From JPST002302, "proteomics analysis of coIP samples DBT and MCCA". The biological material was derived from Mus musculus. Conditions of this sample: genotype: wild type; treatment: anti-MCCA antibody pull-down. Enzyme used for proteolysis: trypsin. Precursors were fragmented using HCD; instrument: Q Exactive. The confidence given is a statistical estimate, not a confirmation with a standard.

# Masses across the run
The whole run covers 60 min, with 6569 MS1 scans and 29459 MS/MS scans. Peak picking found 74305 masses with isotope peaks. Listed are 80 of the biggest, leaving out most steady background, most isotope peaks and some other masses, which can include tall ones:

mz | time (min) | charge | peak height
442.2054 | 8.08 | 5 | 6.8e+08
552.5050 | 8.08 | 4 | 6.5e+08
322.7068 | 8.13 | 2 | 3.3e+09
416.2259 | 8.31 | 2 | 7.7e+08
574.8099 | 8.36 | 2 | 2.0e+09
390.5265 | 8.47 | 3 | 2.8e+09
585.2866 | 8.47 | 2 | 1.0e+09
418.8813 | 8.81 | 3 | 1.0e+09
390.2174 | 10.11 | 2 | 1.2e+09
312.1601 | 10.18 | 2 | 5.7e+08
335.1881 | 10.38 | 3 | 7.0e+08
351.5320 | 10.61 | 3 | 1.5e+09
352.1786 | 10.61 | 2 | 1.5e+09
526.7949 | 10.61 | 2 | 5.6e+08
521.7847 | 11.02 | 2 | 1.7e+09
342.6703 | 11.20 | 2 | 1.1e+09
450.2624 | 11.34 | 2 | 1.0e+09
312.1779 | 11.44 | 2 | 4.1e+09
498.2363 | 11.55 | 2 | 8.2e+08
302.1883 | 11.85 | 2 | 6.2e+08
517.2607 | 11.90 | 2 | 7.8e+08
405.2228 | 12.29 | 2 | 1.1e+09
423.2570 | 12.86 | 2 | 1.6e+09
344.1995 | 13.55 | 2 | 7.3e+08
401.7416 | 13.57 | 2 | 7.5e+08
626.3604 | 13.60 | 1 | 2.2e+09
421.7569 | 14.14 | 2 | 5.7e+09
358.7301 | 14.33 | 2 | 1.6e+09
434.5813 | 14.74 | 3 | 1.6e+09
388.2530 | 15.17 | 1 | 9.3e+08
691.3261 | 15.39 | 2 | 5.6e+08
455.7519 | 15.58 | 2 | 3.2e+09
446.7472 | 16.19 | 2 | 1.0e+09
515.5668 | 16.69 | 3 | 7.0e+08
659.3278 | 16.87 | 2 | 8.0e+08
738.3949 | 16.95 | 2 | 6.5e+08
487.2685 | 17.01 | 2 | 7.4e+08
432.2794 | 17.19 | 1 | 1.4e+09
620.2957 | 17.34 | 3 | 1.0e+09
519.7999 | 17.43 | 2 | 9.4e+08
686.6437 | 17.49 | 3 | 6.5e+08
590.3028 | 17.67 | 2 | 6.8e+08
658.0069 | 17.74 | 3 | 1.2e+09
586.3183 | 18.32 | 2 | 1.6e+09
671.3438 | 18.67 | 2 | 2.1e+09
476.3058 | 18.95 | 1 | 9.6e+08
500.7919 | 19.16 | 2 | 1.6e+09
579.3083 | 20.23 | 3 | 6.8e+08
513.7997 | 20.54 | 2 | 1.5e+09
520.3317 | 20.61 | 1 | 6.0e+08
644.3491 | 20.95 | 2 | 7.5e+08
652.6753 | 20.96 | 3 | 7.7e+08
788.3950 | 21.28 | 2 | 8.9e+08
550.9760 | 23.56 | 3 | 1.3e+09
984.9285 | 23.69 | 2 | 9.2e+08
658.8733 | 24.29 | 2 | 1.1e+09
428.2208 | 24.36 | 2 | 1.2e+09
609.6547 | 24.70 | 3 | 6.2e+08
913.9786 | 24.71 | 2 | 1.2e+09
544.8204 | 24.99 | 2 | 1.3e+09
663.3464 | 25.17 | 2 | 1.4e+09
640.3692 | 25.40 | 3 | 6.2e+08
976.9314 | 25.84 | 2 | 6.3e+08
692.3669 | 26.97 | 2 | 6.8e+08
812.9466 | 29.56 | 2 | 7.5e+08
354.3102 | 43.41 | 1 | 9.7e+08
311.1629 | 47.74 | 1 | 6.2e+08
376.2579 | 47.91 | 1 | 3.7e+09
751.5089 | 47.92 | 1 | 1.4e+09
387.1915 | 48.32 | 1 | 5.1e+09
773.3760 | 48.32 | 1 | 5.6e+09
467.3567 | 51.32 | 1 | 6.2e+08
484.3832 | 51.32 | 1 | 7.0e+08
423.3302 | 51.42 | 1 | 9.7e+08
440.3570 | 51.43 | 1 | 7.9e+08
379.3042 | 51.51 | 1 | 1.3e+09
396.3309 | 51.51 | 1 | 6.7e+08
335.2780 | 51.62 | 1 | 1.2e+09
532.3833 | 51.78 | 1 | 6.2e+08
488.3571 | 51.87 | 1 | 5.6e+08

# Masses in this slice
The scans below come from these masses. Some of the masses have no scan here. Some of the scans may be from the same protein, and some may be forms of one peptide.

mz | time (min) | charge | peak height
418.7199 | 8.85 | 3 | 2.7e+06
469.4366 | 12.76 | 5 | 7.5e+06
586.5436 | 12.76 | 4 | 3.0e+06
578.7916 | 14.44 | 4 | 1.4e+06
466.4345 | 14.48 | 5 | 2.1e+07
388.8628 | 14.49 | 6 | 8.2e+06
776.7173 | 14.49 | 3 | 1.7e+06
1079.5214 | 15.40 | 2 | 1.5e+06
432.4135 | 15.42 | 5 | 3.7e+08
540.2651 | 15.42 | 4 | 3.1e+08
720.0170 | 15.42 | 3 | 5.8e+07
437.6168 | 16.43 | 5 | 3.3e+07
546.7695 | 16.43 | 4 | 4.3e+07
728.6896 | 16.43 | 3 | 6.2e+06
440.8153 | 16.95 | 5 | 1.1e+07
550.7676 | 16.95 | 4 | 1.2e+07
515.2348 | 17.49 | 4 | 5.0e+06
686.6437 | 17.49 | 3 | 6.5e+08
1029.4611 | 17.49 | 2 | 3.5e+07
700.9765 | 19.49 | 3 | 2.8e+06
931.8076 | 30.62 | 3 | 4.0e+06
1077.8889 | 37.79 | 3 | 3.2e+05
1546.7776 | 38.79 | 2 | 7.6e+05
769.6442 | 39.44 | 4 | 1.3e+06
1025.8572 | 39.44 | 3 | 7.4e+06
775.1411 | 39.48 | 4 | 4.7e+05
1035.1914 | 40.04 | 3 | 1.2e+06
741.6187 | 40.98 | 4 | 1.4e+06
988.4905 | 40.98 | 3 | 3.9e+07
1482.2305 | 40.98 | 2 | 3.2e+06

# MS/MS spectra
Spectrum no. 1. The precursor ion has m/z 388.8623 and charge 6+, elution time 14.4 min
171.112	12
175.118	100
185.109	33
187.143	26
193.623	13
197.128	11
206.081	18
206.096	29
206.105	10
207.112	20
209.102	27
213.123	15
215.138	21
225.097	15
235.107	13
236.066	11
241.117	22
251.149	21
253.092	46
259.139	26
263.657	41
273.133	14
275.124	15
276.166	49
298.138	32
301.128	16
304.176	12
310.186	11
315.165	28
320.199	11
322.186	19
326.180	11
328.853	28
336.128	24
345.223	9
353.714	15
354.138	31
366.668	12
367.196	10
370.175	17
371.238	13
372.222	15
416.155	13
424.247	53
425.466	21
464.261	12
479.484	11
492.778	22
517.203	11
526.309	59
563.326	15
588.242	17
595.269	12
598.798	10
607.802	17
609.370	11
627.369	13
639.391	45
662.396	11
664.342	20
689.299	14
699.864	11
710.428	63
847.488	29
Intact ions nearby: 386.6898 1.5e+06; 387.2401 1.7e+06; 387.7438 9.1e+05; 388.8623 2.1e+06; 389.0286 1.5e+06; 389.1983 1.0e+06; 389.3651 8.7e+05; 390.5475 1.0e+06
What it could be:
* [+42.0106]-KSGVTDHYALDDHHALHLTR 0.90
Source protein: Methylcrotonoyl-CoA carboxylase beta chain, mitochondrial (Mccc2, Q3ULD5)
Fragment ions: 175.118 (y1), 276.166 (y2), 526.309 (y4), 263.657 (y4^2), 639.391 (y5), 320.199 (y5^2), 710.428 (y6), 847.488 (y7), 424.247 (y7^2), 492.778 (y8^2), 328.853 (y8^3), 367.196 (y9^3), 607.802 (y10^2), 664.342 (y11^2), 699.864 (y12^2), 171.112 (b1), 315.165 (b3), 259.139 (y2-NH3), 371.238 (y3-H2O), 372.222 (y3-NH3), 598.798 (y10-H2O^2), 241.117 (b2-NH3), 298.138 (b3-NH3), 187.143 (internal LT-CO), 197.128 (internal LT-H2O), 207.112 (internal YA-CO), 209.102 (internal HA), 215.138 (internal LT), 225.097 (internal DH-CO), 235.107 (internal YA), 251.149 (internal LH), 253.092 (internal DH), 273.133 (internal HY-CO), 275.124 (internal HH), 301.128 (internal HY), 322.186 (internal HAL), 336.128 (internal TDH-H2O), 354.138 (internal TDH), 416.155 (internal DHY), 517.203 (internal TDHY)

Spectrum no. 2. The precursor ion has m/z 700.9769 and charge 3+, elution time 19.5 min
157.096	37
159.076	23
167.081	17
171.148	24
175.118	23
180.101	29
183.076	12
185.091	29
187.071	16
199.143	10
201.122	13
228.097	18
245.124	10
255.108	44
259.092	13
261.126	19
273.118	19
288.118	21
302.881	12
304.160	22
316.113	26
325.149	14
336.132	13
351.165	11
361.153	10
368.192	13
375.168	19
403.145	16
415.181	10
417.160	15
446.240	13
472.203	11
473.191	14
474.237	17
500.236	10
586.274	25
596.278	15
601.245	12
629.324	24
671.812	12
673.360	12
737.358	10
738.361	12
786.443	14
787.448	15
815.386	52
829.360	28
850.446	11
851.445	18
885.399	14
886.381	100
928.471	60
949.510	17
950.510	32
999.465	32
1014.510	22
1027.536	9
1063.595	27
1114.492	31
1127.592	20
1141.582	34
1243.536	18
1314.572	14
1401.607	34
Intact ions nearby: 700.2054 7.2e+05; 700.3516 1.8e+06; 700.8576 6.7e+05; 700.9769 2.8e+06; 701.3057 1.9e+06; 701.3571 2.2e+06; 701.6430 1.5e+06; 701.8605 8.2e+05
What it could be: unassigned

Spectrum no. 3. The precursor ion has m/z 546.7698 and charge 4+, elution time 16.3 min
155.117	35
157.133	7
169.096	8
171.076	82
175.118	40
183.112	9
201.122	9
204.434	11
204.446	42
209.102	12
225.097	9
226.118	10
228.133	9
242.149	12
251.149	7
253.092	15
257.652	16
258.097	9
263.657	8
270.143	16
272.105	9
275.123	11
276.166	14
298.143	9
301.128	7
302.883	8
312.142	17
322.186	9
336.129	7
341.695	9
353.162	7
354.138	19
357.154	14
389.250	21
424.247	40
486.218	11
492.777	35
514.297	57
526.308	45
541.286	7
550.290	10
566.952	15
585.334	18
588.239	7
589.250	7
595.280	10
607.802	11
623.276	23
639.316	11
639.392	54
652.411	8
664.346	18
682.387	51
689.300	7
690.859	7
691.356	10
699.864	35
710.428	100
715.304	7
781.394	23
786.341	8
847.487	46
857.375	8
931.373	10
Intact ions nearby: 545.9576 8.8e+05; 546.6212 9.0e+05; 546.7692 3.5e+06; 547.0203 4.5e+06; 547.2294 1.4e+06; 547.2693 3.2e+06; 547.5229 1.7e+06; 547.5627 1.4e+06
Compared with scan 1, this peptide measures about 144.08 Da lighter. Shared peaks include scan 1's y5, y6, y7, y7^2, y8^2, y10^2, y11^2 and y12^2.
What it could be:
* [+26.0157]-SGVTDHYALDDHHALHLTR 0.85
Source protein: Methylcrotonoyl-CoA carboxylase beta chain, mitochondrial (Mccc2, Q3ULD5)
Fragment ions: 175.118 (y1), 276.166 (y2), 389.250 (y3), 526.308 (y4), 263.657 (y4^2), 639.392 (y5), 710.428 (y6), 847.487 (y7), 424.247 (y7^2), 492.777 (y8^2), 550.290 (y9^2), 607.802 (y10^2), 664.346 (y11^2), 699.864 (y12^2), 781.394 (y13^2), 566.952 (y14^3), 171.076 (b2), 270.143 (b3), 486.218 (b5), 623.276 (b6), 312.142 (b6^2), 786.341 (b7), 857.375 (b8), 541.286 (y9-H2O^2), 690.859 (y12-H2O^2), 691.356 (y12-NH3^2), 242.149 (a3), 595.280 (a6), 183.112 (internal VT-H2O), 201.122 (internal VT), 209.102 (internal HA), 225.097 (internal DH-CO), 251.149 (internal LH), 253.092 (internal DH), 275.123 (internal HH), 301.128 (internal HY), 322.186 (internal HAL), 336.129 (internal TDH-H2O), 354.138 (internal TDH)

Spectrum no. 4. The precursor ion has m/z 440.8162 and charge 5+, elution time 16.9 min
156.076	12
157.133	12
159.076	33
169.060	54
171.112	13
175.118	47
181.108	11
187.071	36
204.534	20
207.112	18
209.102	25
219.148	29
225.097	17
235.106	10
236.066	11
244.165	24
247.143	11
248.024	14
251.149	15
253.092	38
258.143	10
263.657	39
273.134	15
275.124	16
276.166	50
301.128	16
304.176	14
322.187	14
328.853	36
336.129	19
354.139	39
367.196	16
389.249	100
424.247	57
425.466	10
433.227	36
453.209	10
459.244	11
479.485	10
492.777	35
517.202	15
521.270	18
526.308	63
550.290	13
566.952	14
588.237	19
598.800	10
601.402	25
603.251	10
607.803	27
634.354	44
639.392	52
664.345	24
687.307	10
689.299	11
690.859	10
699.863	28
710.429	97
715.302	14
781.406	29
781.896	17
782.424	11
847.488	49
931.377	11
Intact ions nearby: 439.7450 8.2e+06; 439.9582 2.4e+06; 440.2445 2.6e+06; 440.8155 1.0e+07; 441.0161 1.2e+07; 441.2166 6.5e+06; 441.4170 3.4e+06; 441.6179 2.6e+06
Against scan 1, the neutral mass is about 128.09 Da lighter. The peaks in common include that scan's y7, y7^2, y8^2, y8^3, y9^3, y10^2, y11^2 and y12^2.
What it could be:
* [+42.0106]-SGVTDHYALDDHHALHLTR 0.90
Source protein: Methylcrotonoyl-CoA carboxylase beta chain, mitochondrial (Mccc2, Q3ULD5)
Fragment ions: 175.118 (y1), 276.166 (y2), 389.249 (y3), 526.308 (y4), 263.657 (y4^2), 639.392 (y5), 710.429 (y6), 847.488 (y7), 424.247 (y7^2), 492.777 (y8^2), 328.853 (y8^3), 550.290 (y9^2), 367.196 (y9^3), 607.803 (y10^2), 664.345 (y11^2), 699.863 (y12^2), 521.270 (y13^3), 566.952 (y14^3), 187.071 (b2), 598.800 (y10-H2O^2), 690.859 (y12-H2O^2), 169.060 (b2-H2O), 159.076 (a2), 258.143 (a3), 181.108 (internal HA-CO), 207.112 (internal YA-CO), 209.102 (internal HA), 225.097 (internal DH-CO), 235.106 (internal YA), 251.149 (internal LH), 253.092 (internal DH), 273.134 (internal HY-CO), 275.124 (internal HH), 301.128 (internal HY), 322.187 (internal HAL), 336.129 (internal TDH-H2O), 354.139 (internal TDH), 453.209 (internal VTDH), 459.244 (internal HHAL), 517.202 (internal TDHY)

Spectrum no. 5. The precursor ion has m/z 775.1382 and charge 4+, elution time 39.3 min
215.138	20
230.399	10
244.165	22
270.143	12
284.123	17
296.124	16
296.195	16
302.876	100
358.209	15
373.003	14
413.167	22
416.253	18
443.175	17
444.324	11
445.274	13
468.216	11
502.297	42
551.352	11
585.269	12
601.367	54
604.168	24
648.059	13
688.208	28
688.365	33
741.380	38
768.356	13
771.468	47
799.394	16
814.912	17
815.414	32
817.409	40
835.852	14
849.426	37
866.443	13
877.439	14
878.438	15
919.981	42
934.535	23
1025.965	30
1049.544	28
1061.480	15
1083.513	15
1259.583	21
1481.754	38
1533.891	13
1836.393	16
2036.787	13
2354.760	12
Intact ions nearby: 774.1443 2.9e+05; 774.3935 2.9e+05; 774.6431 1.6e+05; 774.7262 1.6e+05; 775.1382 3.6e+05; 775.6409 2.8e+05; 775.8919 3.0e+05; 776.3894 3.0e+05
What it could be:
* KMDVTIEPSEEPLFPADELYGIVGANLK with a sodium ion in place of a proton (+21.982 Da) (unlocalised) 0.40
Source protein: Methylcrotonoyl-CoA carboxylase beta chain, mitochondrial (Mccc2, Q3ULD5), if the peptide is right
Fragment ions: 445.274 (y4), 502.297 (y5), 601.367 (y6), 771.468 (y8), 934.535 (y9), 1481.754 (y14), 741.380 (y14^2), 814.912 (y15^2), 919.981 (y17^2), 688.365 (b6), 817.409 (b7), 1259.583 (b11), 1025.965 (b18^2), 799.394 (b7-H2O), 215.138 (internal TI), 358.209 (internal PLF), 443.175 (internal EPSE), 815.414 (y15^2 M+1)

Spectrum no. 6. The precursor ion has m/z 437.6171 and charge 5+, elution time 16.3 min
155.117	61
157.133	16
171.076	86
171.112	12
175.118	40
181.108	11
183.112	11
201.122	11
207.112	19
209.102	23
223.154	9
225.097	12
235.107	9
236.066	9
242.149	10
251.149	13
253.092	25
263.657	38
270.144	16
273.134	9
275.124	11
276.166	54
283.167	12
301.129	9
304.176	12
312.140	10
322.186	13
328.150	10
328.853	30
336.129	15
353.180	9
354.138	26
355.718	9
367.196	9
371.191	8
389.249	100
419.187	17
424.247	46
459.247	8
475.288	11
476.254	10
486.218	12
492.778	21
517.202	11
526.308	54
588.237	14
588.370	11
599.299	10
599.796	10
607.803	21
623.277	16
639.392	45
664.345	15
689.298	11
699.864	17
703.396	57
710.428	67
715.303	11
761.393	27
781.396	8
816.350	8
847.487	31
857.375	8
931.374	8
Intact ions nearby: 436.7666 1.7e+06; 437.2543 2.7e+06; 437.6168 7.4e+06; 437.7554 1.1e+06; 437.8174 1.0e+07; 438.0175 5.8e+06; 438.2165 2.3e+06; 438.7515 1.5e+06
The same neutral mass as scan 3, at another charge and at about the same time. Shared peaks include that scan's y6, y7, y7^2, y8^2, y10^2, y11^2, y12^2 and y13^2.
What it could be:
* [+26.0157]-SGVTDHYALDDHHALHLTR 0.90
Source protein: Methylcrotonoyl-CoA carboxylase beta chain, mitochondrial (Mccc2, Q3ULD5)
Fragment ions: 175.118 (y1), 276.166 (y2), 389.249 (y3), 526.308 (y4), 263.657 (y4^2), 639.392 (y5), 710.428 (y6), 355.718 (y6^2), 847.487 (y7), 424.247 (y7^2), 283.167 (y7^3), 492.778 (y8^2), 328.853 (y8^3), 367.196 (y9^3), 607.803 (y10^2), 664.345 (y11^2), 699.864 (y12^2), 781.396 (y13^2), 171.076 (b2), 270.144 (b3), 371.191 (b4), 486.218 (b5), 623.277 (b6), 312.140 (b6^2), 857.375 (b8), 353.180 (b4-H2O), 242.149 (a3), 181.108 (internal HA-CO), 183.112 (internal VT-H2O), 201.122 (internal VT), 207.112 (internal YA-CO), 209.102 (internal HA), 223.154 (internal LH-CO), 225.097 (internal DH-CO), 235.107 (internal YA), 251.149 (internal LH), 253.092 (internal DH), 273.134 (internal HY-CO), 275.124 (internal HH), 301.129 (internal HY), 322.186 (internal HAL), 336.129 (internal TDH-H2O), 354.138 (internal TDH), 459.247 (internal HHAL), 517.202 (internal TDHY)

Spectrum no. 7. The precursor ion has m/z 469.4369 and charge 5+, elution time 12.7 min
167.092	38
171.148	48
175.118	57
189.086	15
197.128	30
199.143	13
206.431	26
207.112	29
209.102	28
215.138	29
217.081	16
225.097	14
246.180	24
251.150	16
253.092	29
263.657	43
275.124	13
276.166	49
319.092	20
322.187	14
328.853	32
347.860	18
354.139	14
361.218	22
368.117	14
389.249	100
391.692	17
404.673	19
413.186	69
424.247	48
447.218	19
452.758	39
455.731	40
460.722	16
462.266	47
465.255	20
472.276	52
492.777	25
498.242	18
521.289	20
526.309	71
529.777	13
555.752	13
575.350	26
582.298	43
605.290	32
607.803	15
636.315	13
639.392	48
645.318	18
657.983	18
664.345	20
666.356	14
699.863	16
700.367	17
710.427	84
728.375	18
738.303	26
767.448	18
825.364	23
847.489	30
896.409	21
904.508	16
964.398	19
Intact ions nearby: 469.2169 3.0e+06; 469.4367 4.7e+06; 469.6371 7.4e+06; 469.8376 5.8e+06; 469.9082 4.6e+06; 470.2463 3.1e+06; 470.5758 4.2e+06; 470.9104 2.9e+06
What it could be:
* K[+57.0215]SGVTDHYALDDHHALHLTR 0.45
* [+57.0215]-KSGVTDHYALDDHHALHLTR 0.25
The site of the modification is ambiguous.
Source protein: Methylcrotonoyl-CoA carboxylase beta chain, mitochondrial (Mccc2, Q3ULD5), if the peptide is right
Fragment ions for the leading candidate: 175.118 (y1), 276.166 (y2), 389.249 (y3), 526.309 (y4), 263.657 (y4^2), 639.392 (y5), 710.427 (y6), 847.489 (y7), 424.247 (y7^2), 492.777 (y8^2), 328.853 (y8^3), 607.803 (y10^2), 664.345 (y11^2), 699.863 (y12^2), 605.290 (y15^3), 645.318 (b6), 391.692 (b7^2), 322.187 (internal HAL), 354.139 (internal TDH), 368.117 (internal DDH), 700.367 (y12^2 M+1)

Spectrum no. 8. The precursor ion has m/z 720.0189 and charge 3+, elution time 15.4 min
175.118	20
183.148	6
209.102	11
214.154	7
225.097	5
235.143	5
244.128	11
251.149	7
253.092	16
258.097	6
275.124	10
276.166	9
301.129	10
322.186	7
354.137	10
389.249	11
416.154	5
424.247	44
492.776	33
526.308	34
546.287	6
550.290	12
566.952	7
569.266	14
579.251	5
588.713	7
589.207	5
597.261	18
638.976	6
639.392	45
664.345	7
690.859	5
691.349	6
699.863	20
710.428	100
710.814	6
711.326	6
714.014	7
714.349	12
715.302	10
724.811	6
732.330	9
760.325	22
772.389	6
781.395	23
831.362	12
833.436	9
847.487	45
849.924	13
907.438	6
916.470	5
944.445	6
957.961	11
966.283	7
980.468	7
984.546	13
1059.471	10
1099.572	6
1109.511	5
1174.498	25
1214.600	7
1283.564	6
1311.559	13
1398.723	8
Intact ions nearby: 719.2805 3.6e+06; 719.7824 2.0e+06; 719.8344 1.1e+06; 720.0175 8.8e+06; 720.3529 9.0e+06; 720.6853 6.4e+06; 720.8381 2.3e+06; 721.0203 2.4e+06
Relative to scan 6, the neutral mass is about 26.01 Da lighter. Shared peaks include that scan's y5, y6, y7, y7^2, y8^2, y11^2, y12^2 and y13^2. Moved by the same mass: that scan's b3 to 244.128, b6 to 597.261, b8 to 831.362.
What it could be:
* SGVTDHYALDDHHALHLTR 0.99
Source protein: Methylcrotonoyl-CoA carboxylase beta chain, mitochondrial (Mccc2, Q3ULD5)
Fragment ions: 175.118 (y1), 276.166 (y2), 389.249 (y3), 526.308 (y4), 639.392 (y5), 710.428 (y6), 847.487 (y7), 424.247 (y7^2), 984.546 (y8), 492.776 (y8^2), 1099.572 (y9), 550.290 (y9^2), 1214.600 (y10), 664.345 (y11^2), 1398.723 (y12), 699.863 (y12^2), 781.395 (y13^2), 849.924 (y14^2), 907.438 (y15^2), 957.961 (y16^2), 638.976 (y16^3), 244.128 (b3), 597.261 (b6), 760.325 (b7), 831.362 (b8), 944.445 (b9), 1059.471 (b10), 1174.498 (b11), 1311.559 (b12), 724.811 (b13^2), 690.859 (y12-H2O^2), 691.349 (y12-NH3^2), 772.389 (y13-H2O^2), 579.251 (b6-H2O), 569.266 (a6), 732.330 (a7), 1283.564 (a12), 714.014 (prec-H2O^3), 209.102 (internal HA), 225.097 (internal DH-CO), 251.149 (internal LH), 253.092 (internal DH), 275.124 (internal HH), 301.129 (internal HY), 322.186 (internal HAL), 354.137 (internal TDH), 416.154 (internal DHY), 714.349 (prec-H2O^3 M+1)
Looks chimeric with: TGTAEM[+15.9949]SSILEER/2 at m/z 720.33, with 546.287 (y4), 833.436 (y7), 980.468 (y8), 1109.511 (y9)

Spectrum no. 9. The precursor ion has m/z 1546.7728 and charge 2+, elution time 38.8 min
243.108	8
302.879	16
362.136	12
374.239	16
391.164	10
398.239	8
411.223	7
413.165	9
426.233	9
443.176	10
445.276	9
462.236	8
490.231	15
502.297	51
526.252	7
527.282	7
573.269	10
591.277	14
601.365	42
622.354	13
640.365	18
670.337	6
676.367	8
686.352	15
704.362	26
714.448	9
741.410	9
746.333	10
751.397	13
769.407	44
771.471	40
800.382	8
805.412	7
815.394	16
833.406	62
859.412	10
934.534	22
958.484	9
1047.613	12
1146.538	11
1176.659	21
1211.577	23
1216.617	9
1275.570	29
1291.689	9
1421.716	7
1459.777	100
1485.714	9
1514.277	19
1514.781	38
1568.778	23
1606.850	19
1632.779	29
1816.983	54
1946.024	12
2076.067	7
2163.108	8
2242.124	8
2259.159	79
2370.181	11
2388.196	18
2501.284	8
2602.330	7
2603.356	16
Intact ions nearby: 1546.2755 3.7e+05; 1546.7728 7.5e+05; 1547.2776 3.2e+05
What it could be:
* KM[+15.9949]DVTIEPSEEPLFPADELYGIVGANLK selected as M+1 0.99
Source protein: Methylcrotonoyl-CoA carboxylase beta chain, mitochondrial (Mccc2, Q3ULD5)
Fragment ions: 374.239 (y3), 445.276 (y4), 502.297 (y5), 601.365 (y6), 714.448 (y7), 771.471 (y8), 934.534 (y9), 1047.613 (y10), 1176.659 (y11), 1291.689 (y12), 1459.777 (y14), 1606.850 (y15), 1816.983 (y17), 1946.024 (y18), 2259.159 (y21), 2388.196 (y22), 2501.284 (y23), 2602.330 (y24), 391.164 (b3), 490.231 (b4), 591.277 (b5), 704.362 (b6), 833.406 (b7), 1146.538 (b10), 1275.570 (b11), 1485.714 (b13), 1632.779 (b14), 2242.124 (y21-NH3), 2370.181 (y22-H2O), 426.233 (b4-CH4SO), 527.282 (b5-CH4SO), 573.269 (b5-H2O), 640.365 (b6-CH4SO), 686.352 (b6-H2O), 769.407 (b7-CH4SO), 815.394 (b7-H2O), 1211.577 (b11-CH4SO), 1421.716 (b13-CH4SO), 1568.778 (b14-CH4SO), 462.236 (a4), 676.367 (a6), 805.412 (a7), 1514.277 (prec-CH4SO^2), 243.108 (internal GAN), 362.136 (internal M[+15.9949]DV), 413.165 (internal PADE), 443.176 (internal EPSE), 526.252 (internal PADEL), 1514.781 (prec-CH4SO^2 M+1)

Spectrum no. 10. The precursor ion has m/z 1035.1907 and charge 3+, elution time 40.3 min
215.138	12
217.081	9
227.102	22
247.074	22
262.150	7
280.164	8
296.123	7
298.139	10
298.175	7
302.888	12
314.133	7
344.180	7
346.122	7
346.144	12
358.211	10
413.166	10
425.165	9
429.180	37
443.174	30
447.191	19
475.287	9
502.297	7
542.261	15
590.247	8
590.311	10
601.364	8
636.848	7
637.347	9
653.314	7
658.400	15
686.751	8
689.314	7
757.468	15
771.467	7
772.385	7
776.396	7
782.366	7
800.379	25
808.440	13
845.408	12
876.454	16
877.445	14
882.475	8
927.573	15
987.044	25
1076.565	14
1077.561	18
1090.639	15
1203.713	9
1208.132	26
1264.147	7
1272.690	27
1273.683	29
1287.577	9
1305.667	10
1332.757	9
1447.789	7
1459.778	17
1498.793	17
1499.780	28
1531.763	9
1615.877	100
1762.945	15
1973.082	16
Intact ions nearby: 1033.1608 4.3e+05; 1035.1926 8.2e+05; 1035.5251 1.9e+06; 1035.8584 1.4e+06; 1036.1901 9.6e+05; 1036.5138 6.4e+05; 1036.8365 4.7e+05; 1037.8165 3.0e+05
What it could be:
* MDVTIEPSEEPLFPADELYGIVGANLKR 0.99
Source protein: Methylcrotonoyl-CoA carboxylase beta chain, mitochondrial (Mccc2, Q3ULD5)
Fragment ions: 658.400 (y6), 757.468 (y7), 927.573 (y9), 1090.639 (y10), 1203.713 (y11), 1332.757 (y12), 1447.789 (y13), 1615.877 (y15), 808.440 (y15^2), 1762.945 (y16), 1973.082 (y18), 987.044 (y18^2), 1208.132 (y22^2), 247.074 (b2), 346.144 (b3), 447.191 (b4), 689.314 (b6), 1264.147 (y23-NH3^2), 429.180 (b4-H2O), 542.261 (b5-H2O), 215.138 (internal TI), 217.081 (internal SE), 227.102 (internal EP), 296.123 (internal EPS-H2O), 314.133 (internal EPS), 344.180 (internal TIE), 346.122 (internal SEE), 358.211 (internal PLF), 413.166 (internal PADE), 443.174 (internal EPSE), 653.314 (internal PSEEPL)

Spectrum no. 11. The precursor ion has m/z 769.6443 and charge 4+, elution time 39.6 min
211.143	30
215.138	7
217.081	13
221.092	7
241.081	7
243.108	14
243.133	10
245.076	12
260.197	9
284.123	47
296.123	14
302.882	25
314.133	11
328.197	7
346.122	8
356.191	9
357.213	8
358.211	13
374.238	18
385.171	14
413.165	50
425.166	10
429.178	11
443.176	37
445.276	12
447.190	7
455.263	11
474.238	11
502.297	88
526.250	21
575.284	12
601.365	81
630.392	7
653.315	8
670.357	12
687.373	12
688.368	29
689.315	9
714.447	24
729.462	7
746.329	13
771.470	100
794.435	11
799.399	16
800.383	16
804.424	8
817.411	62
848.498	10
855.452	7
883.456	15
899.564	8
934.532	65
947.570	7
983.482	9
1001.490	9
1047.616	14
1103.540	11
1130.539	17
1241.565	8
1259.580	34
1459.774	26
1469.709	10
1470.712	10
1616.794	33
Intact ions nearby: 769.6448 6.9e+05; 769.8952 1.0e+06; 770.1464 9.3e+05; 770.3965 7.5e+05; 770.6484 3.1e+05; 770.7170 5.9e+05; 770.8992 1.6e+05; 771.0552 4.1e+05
What it could be:
* KMDVTIEPSEEPLFPADELYGIVGANLK 0.99
Source protein: Methylcrotonoyl-CoA carboxylase beta chain, mitochondrial (Mccc2, Q3ULD5)
Fragment ions: 260.197 (y2), 374.238 (y3), 445.276 (y4), 502.297 (y5), 601.365 (y6), 714.447 (y7), 771.470 (y8), 934.532 (y9), 1047.616 (y10), 1459.774 (y14), 474.238 (b4), 575.284 (b5), 688.368 (b6), 817.411 (b7), 1001.490 (b9), 1130.539 (b10), 1259.580 (b11), 1469.709 (b13), 1616.794 (b14), 357.213 (y3-NH3), 670.357 (b6-H2O), 799.399 (b7-H2O), 800.383 (b7-NH3), 983.482 (b9-H2O), 1241.565 (b11-H2O), 211.143 (internal PL), 215.138 (internal TI), 217.081 (internal SE), 221.092 (internal YG), 243.108 (internal GAN), 243.133 (internal IE), 245.076 (internal DE), 284.123 (internal PAD), 296.123 (internal EPS-H2O), 314.133 (internal EPS), 346.122 (internal SEE), 356.191 (internal GANL), 358.211 (internal PLF), 413.165 (internal PADE), 443.176 (internal EPSE), 447.190 (internal MDVT), 455.263 (internal PLFP), 526.250 (internal PADEL), 653.315 (internal PSEEPL), 689.315 (internal PADELY), 1470.712 (b13 M+1)

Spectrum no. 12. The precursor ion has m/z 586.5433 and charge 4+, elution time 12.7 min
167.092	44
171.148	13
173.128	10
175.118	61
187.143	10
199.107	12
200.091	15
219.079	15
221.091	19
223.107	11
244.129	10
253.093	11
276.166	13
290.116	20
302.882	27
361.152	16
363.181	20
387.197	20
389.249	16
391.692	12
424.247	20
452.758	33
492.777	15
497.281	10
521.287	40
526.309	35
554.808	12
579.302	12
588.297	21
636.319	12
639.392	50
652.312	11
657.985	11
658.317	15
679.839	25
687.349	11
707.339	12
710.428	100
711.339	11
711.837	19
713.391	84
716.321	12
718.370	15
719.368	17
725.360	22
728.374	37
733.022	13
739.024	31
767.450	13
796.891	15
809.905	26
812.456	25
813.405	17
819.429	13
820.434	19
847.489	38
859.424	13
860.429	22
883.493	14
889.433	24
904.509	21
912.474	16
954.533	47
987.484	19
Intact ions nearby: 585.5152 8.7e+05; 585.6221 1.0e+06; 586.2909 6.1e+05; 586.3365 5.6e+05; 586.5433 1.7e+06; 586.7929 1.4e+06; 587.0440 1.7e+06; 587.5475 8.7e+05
What it could be:
* KSGVTDHYALDDH[+57.0215]HALHLTR 0.40
* KSGVTDHYALDDHH[+57.0215]ALHLTR 0.25
The site of the modification is ambiguous.
Source protein: Methylcrotonoyl-CoA carboxylase beta chain, mitochondrial (Mccc2, Q3ULD5), if the peptide is right
Fragment ions for the leading candidate: 175.118 (y1), 276.166 (y2), 389.249 (y3), 526.309 (y4), 639.392 (y5), 710.428 (y6), 847.489 (y7), 424.247 (y7^2), 521.287 (y8^2), 636.319 (y10^2), 728.374 (y12^2), 809.905 (y13^2), 657.985 (y16^3), 739.024 (y19^3), 588.297 (b6), 725.360 (b7), 363.181 (b7^2), 652.312 (b17^3), 719.368 (y12-H2O^2), 199.107 (b2-NH3), 707.339 (b7-H2O), 244.129 (internal SGV), 253.093 (internal DH), 658.317 (y16^3 M+1)

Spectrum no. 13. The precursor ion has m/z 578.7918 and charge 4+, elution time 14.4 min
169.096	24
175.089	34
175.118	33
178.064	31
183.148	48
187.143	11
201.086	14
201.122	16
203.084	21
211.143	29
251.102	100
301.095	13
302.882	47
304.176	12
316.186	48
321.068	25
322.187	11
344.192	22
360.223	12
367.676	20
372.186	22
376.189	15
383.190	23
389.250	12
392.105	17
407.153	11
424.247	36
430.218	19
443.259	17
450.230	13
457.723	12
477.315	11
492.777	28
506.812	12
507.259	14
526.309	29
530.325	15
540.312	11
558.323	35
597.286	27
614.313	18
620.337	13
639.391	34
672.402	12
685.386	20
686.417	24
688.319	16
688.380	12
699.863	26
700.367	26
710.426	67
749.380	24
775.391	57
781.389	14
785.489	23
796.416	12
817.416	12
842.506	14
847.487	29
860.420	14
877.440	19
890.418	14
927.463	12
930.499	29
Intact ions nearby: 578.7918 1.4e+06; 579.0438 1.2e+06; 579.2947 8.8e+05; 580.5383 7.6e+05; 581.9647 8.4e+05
Against scan 3, this peptide measures about 128.09 Da heavier. Shared peaks include scan 3's y4, y5, y6, y7, y7^2, y8^2, y12^2 and y13^2. Shifted by that mass, divided by the ion's charge: that scan's b5 to 614.313 (b6 here), b6^2 to 376.189 (b7^2 here).
What it could be:
* [+26.0157]-KSGVTDHYALDDHHALHLTR 0.65
Source protein: Methylcrotonoyl-CoA carboxylase beta chain, mitochondrial (Mccc2, Q3ULD5), if the peptide is right
Fragment ions: 175.118 (y1), 389.250 (y3), 526.309 (y4), 639.391 (y5), 710.426 (y6), 847.487 (y7), 424.247 (y7^2), 492.777 (y8^2), 699.863 (y12^2), 781.389 (y13^2), 614.313 (b6), 376.189 (b7^2), 457.723 (b8^2), 597.286 (b6-NH3), 367.676 (b7-NH3^2), 322.187 (internal HAL), 700.367 (y12^2 M+1)

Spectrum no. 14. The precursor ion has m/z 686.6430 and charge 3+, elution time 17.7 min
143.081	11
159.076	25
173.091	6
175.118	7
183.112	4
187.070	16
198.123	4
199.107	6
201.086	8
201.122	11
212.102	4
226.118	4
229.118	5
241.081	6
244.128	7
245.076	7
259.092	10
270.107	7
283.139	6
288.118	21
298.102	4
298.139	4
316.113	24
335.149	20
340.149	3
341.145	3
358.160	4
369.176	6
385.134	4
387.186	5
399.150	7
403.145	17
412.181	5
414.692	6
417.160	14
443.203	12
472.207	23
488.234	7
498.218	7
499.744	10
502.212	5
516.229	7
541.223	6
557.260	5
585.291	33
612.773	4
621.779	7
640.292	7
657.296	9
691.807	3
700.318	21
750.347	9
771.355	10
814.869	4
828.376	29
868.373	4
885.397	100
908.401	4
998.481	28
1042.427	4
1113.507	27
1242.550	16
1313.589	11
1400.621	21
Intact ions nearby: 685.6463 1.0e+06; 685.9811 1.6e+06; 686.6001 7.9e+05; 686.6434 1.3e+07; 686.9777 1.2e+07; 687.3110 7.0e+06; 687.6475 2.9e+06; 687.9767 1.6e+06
What it could be:
* AATGEEVSAEDLGGADLHC[+57.0215]R 0.99
Source protein: Methylcrotonoyl-CoA carboxylase beta chain, mitochondrial (Mccc2, Q3ULD5)
Fragment ions: 175.118 (y1), 335.149 (y2), 472.207 (y3), 585.291 (y4), 700.318 (y5), 771.355 (y6), 828.376 (y7), 414.692 (y7^2), 885.397 (y8), 443.203 (y8^2), 998.481 (y9), 499.744 (y9^2), 1113.507 (y10), 557.260 (y10^2), 1242.550 (y11), 621.779 (y11^2), 1313.589 (y12), 657.296 (y12^2), 1400.621 (y13), 750.347 (y14^2), 814.869 (y15^2), 143.081 (b2), 244.128 (b3), 868.373 (y8-NH3), 612.773 (y11-H2O^2), 691.807 (y13-H2O^2), 226.118 (b3-H2O), 283.139 (b4-H2O), 412.181 (b5-H2O), 541.223 (b6-H2O), 640.292 (b7-H2O), 1042.427 (b11-H2O), 159.076 (internal TG), 173.091 (internal AT), 187.070 (internal GE), 201.086 (internal AE), 201.122 (internal EV-CO), 229.118 (internal EV), 241.081 (internal EE-H2O), 245.076 (internal ED), 259.092 (internal EE), 270.107 (internal TGE-H2O), 288.118 (internal TGE), 298.102 (internal GEE-H2O), 316.113 (internal GEE), 340.149 (internal EEV-H2O), 358.160 (internal EEV), 387.186 (internal EVSA), 403.145 (internal SAED), 417.160 (internal TGEE)

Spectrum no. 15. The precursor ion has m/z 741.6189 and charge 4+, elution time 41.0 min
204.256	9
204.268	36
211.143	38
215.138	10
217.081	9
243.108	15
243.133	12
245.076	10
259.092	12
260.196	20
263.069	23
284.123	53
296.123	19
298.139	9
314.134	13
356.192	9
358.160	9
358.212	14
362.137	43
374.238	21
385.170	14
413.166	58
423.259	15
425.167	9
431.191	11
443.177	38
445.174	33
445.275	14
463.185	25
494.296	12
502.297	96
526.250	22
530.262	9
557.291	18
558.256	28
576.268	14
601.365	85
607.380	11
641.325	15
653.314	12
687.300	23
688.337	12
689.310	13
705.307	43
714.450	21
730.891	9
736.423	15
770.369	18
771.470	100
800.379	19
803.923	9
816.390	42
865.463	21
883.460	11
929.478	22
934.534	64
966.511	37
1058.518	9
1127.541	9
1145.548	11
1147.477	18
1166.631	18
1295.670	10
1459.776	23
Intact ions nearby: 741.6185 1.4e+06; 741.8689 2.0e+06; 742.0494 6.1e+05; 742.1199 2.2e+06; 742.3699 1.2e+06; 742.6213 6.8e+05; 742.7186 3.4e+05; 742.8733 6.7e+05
Compared with scan 11, the neutral mass is about 112.10 Da lighter. Recurring here: scan 11's y3, y4, y5, y6, y7, y8, y9 and y14. Moved by the same mass: scan 11's b4 to 362.137 (b3 here), b5 to 463.185 (b4 here), b6 to 576.268 (b5 here), b7 to 705.307 (b6 here), b11 to 1147.477 (b10 here).
What it could be:
* M[+15.9949]DVTIEPSEEPLFPADELYGIVGANLK 0.99
Source protein: Methylcrotonoyl-CoA carboxylase beta chain, mitochondrial (Mccc2, Q3ULD5)
Fragment ions: 260.196 (y2), 374.238 (y3), 445.275 (y4), 502.297 (y5), 601.365 (y6), 714.450 (y7), 771.470 (y8), 934.534 (y9), 1459.776 (y14), 803.923 (y15^2), 263.069 (b2), 362.137 (b3), 463.185 (b4), 576.268 (b5), 705.307 (b6), 1147.477 (b10), 298.139 (b3-CH4SO), 445.174 (b4-H2O), 558.256 (b5-H2O), 687.300 (b6-H2O), 211.143 (internal PL), 215.138 (internal TI), 217.081 (internal SE), 243.108 (internal GAN), 243.133 (internal IE), 245.076 (internal DE), 259.092 (internal EE), 284.123 (internal PAD), 296.123 (internal EPS-H2O), 314.134 (internal EPS), 356.192 (internal GANL), 358.160 (internal DEL), 358.212 (internal PLF), 413.166 (internal PADE), 431.191 (internal FPAD), 443.177 (internal EPSE), 526.250 (internal PADEL), 641.325 (internal PLFPAD), 653.314 (internal PSEEPL), 689.310 (internal PADELY)

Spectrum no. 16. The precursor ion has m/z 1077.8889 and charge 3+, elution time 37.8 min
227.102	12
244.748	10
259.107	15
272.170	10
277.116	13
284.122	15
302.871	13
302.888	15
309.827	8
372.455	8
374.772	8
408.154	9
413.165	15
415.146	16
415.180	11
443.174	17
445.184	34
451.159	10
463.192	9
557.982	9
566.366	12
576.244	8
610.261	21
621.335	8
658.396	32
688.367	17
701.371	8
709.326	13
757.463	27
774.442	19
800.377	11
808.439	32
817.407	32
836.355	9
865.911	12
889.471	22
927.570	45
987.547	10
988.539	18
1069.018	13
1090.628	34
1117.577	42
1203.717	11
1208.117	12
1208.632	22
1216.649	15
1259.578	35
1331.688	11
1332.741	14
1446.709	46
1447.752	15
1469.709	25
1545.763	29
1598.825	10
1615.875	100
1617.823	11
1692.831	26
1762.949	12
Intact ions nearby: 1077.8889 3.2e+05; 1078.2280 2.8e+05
Against scan 10, this peptide measures about 128.09 Da heavier. Shared peaks include that scan's y7, y9, y10, y11, y15, y15^2, y16 and y22^2. Moved by the same mass: scan 10's b6 to 817.407 (b7 here).
What it could be:
* KMDVTIEPSEEPLFPADELYGIVGANLKR 0.90
Source protein: Methylcrotonoyl-CoA carboxylase beta chain, mitochondrial (Mccc2, Q3ULD5)
Fragment ions: 658.396 (y6), 757.463 (y7), 927.570 (y9), 1090.628 (y10), 1203.717 (y11), 1615.875 (y15), 808.439 (y15^2), 1762.949 (y16), 1208.117 (y22^2), 688.367 (b6), 817.407 (b7), 1259.578 (b11), 1469.709 (b13), 800.377 (b7-NH3), 227.102 (internal EP), 284.122 (internal PAD), 413.165 (internal PADE), 443.174 (internal EPSE)

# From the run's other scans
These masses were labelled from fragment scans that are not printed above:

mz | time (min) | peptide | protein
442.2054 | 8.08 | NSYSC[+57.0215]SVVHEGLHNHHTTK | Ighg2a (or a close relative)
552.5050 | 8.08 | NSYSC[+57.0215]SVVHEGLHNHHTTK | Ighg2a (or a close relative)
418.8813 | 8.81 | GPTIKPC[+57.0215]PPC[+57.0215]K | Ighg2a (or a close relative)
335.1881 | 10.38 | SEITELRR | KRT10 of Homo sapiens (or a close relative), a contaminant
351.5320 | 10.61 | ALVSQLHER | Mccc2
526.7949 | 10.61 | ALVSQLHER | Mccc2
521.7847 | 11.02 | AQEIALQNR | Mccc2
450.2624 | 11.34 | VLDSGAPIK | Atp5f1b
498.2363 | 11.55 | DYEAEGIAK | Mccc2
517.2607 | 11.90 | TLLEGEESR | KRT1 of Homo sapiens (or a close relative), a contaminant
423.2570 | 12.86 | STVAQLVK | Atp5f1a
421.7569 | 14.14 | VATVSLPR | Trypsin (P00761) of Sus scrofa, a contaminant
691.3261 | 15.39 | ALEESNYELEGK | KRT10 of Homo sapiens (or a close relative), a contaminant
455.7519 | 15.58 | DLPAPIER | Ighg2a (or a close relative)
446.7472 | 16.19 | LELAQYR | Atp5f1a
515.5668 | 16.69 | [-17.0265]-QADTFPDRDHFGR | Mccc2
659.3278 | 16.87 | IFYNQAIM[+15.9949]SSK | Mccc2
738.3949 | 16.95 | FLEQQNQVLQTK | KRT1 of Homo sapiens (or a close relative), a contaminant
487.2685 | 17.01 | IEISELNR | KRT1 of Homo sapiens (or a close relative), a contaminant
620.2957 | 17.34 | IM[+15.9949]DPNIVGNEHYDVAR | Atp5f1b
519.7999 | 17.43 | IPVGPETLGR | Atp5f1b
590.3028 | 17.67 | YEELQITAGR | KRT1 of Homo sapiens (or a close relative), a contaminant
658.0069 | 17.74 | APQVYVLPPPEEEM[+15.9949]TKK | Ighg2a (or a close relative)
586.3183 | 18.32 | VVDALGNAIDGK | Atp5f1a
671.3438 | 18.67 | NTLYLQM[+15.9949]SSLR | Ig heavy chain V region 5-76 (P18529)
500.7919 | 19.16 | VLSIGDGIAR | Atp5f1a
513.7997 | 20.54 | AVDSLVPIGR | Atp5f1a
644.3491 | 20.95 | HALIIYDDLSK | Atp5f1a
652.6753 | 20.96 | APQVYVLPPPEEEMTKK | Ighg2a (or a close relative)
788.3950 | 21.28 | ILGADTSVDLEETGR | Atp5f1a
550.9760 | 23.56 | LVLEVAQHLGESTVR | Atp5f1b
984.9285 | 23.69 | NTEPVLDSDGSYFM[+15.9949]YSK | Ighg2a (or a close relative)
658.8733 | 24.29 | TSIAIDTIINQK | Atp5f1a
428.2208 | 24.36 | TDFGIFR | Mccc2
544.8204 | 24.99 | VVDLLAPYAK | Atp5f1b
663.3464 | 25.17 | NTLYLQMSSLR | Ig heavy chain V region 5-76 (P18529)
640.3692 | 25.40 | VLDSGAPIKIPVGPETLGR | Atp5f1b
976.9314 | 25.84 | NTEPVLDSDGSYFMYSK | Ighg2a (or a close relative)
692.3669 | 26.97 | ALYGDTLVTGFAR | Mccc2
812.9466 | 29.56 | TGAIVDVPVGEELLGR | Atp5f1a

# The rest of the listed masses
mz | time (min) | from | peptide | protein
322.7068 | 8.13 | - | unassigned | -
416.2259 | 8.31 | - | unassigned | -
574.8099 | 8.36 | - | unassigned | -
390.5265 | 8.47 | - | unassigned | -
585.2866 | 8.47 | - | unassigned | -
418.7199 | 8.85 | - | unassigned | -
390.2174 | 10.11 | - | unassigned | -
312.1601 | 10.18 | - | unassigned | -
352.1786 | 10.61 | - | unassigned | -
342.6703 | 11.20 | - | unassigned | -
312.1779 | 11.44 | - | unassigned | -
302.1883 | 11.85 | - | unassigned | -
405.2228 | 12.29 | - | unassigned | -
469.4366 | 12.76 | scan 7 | K[+57.0215]SGVTDHYALDDHHALHLTR (only a guess) | Mccc2, if the peptide is right
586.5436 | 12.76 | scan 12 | KSGVTDHYALDDH[+57.0215]HALHLTR (only a guess) | Mccc2, if the peptide is right
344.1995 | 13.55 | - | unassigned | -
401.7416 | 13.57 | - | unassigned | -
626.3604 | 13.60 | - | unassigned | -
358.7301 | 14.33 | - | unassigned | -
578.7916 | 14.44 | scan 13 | [+26.0157]-KSGVTDHYALDDHHALHLTR (uncertain) | Mccc2, if the peptide is right
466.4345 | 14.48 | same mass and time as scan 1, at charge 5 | [+42.0106]-KSGVTDHYALDDHHALHLTR | Mccc2
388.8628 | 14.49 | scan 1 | [+42.0106]-KSGVTDHYALDDHHALHLTR | Mccc2
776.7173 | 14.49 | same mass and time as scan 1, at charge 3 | [+42.0106]-KSGVTDHYALDDHHALHLTR | Mccc2
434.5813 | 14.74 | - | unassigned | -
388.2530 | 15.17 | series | probably a PEG-type polymer or detergent, in a series 44.026 Da apart in neutral mass | -
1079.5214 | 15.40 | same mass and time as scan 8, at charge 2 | SGVTDHYALDDHHALHLTR | Mccc2
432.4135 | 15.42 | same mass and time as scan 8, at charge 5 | SGVTDHYALDDHHALHLTR | Mccc2
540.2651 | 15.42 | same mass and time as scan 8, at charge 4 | SGVTDHYALDDHHALHLTR | Mccc2
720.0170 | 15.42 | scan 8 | SGVTDHYALDDHHALHLTR | Mccc2
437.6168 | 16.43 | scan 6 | [+26.0157]-SGVTDHYALDDHHALHLTR | Mccc2
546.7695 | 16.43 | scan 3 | [+26.0157]-SGVTDHYALDDHHALHLTR | Mccc2
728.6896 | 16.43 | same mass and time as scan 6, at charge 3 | [+26.0157]-SGVTDHYALDDHHALHLTR | Mccc2
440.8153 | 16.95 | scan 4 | [+42.0106]-SGVTDHYALDDHHALHLTR | Mccc2
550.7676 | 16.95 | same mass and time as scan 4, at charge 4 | [+42.0106]-SGVTDHYALDDHHALHLTR | Mccc2
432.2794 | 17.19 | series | probably a PEG-type polymer or detergent, in a series 44.026 Da apart in neutral mass | -
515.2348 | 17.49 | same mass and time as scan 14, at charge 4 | AATGEEVSAEDLGGADLHC[+57.0215]R | Mccc2
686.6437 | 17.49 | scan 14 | AATGEEVSAEDLGGADLHC[+57.0215]R | Mccc2
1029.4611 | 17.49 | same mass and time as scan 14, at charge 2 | AATGEEVSAEDLGGADLHC[+57.0215]R | Mccc2
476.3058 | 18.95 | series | probably a PEG-type polymer or detergent, in a series 44.026 Da apart in neutral mass | -
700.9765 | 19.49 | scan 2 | unassigned | -
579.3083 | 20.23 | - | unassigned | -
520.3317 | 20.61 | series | probably a PEG-type polymer or detergent, in a series 44.026 Da apart in neutral mass | -
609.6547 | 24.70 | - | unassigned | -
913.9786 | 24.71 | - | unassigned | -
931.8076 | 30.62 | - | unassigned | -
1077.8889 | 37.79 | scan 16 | KMDVTIEPSEEPLFPADELYGIVGANLKR | Mccc2
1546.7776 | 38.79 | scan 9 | KM[+15.9949]DVTIEPSEEPLFPADELYGIVGANLK selected as M+1 | Mccc2
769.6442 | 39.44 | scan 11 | KMDVTIEPSEEPLFPADELYGIVGANLK | Mccc2
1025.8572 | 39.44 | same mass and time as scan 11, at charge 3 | KMDVTIEPSEEPLFPADELYGIVGANLK | Mccc2
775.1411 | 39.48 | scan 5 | KMDVTIEPSEEPLFPADELYGIVGANLK plus a sodium ion in place of a proton (+21.982 Da), site not determined (only a guess) | Mccc2, if the peptide is right
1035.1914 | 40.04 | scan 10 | MDVTIEPSEEPLFPADELYGIVGANLKR | Mccc2
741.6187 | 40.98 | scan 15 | M[+15.9949]DVTIEPSEEPLFPADELYGIVGANLK | Mccc2
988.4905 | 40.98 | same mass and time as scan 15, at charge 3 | M[+15.9949]DVTIEPSEEPLFPADELYGIVGANLK | Mccc2
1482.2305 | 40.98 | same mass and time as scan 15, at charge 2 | M[+15.9949]DVTIEPSEEPLFPADELYGIVGANLK | Mccc2
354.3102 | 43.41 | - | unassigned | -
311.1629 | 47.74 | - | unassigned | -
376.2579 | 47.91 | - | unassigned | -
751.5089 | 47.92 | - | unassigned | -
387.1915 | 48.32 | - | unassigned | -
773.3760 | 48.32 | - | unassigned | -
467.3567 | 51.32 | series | probably a PEG-type polymer or detergent, in a series 44.026 Da apart in neutral mass | -
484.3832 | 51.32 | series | probably a PEG-type polymer or detergent, in a series 44.026 Da apart in neutral mass | -
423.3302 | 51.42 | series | probably a PEG-type polymer or detergent, in a series 44.026 Da apart in neutral mass | -
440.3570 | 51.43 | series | probably a PEG-type polymer or detergent, in a series 44.026 Da apart in neutral mass | -
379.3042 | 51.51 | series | probably a PEG-type polymer or detergent, in a series 44.026 Da apart in neutral mass | -
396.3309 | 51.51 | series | probably a PEG-type polymer or detergent, in a series 44.026 Da apart in neutral mass | -
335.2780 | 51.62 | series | probably a PEG-type polymer or detergent, in a series 44.026 Da apart in neutral mass | -
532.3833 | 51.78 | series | probably a PEG-type polymer or detergent, in a series 44.026 Da apart in neutral mass | -
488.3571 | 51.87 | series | probably a PEG-type polymer or detergent, in a series 44.026 Da apart in neutral mass | -

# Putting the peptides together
- Scans 1, 3, 4, 6, 8, 9, 10, 11, 14, 15 and 16: 7 peptides of Methylcrotonoyl-CoA carboxylase beta chain, mitochondrial (Mccc2, Q3ULD5). These scans cover residues 249-288 and 299-327 of its 563 residues. Scans 5, 7, 12 and 13 may belong here too.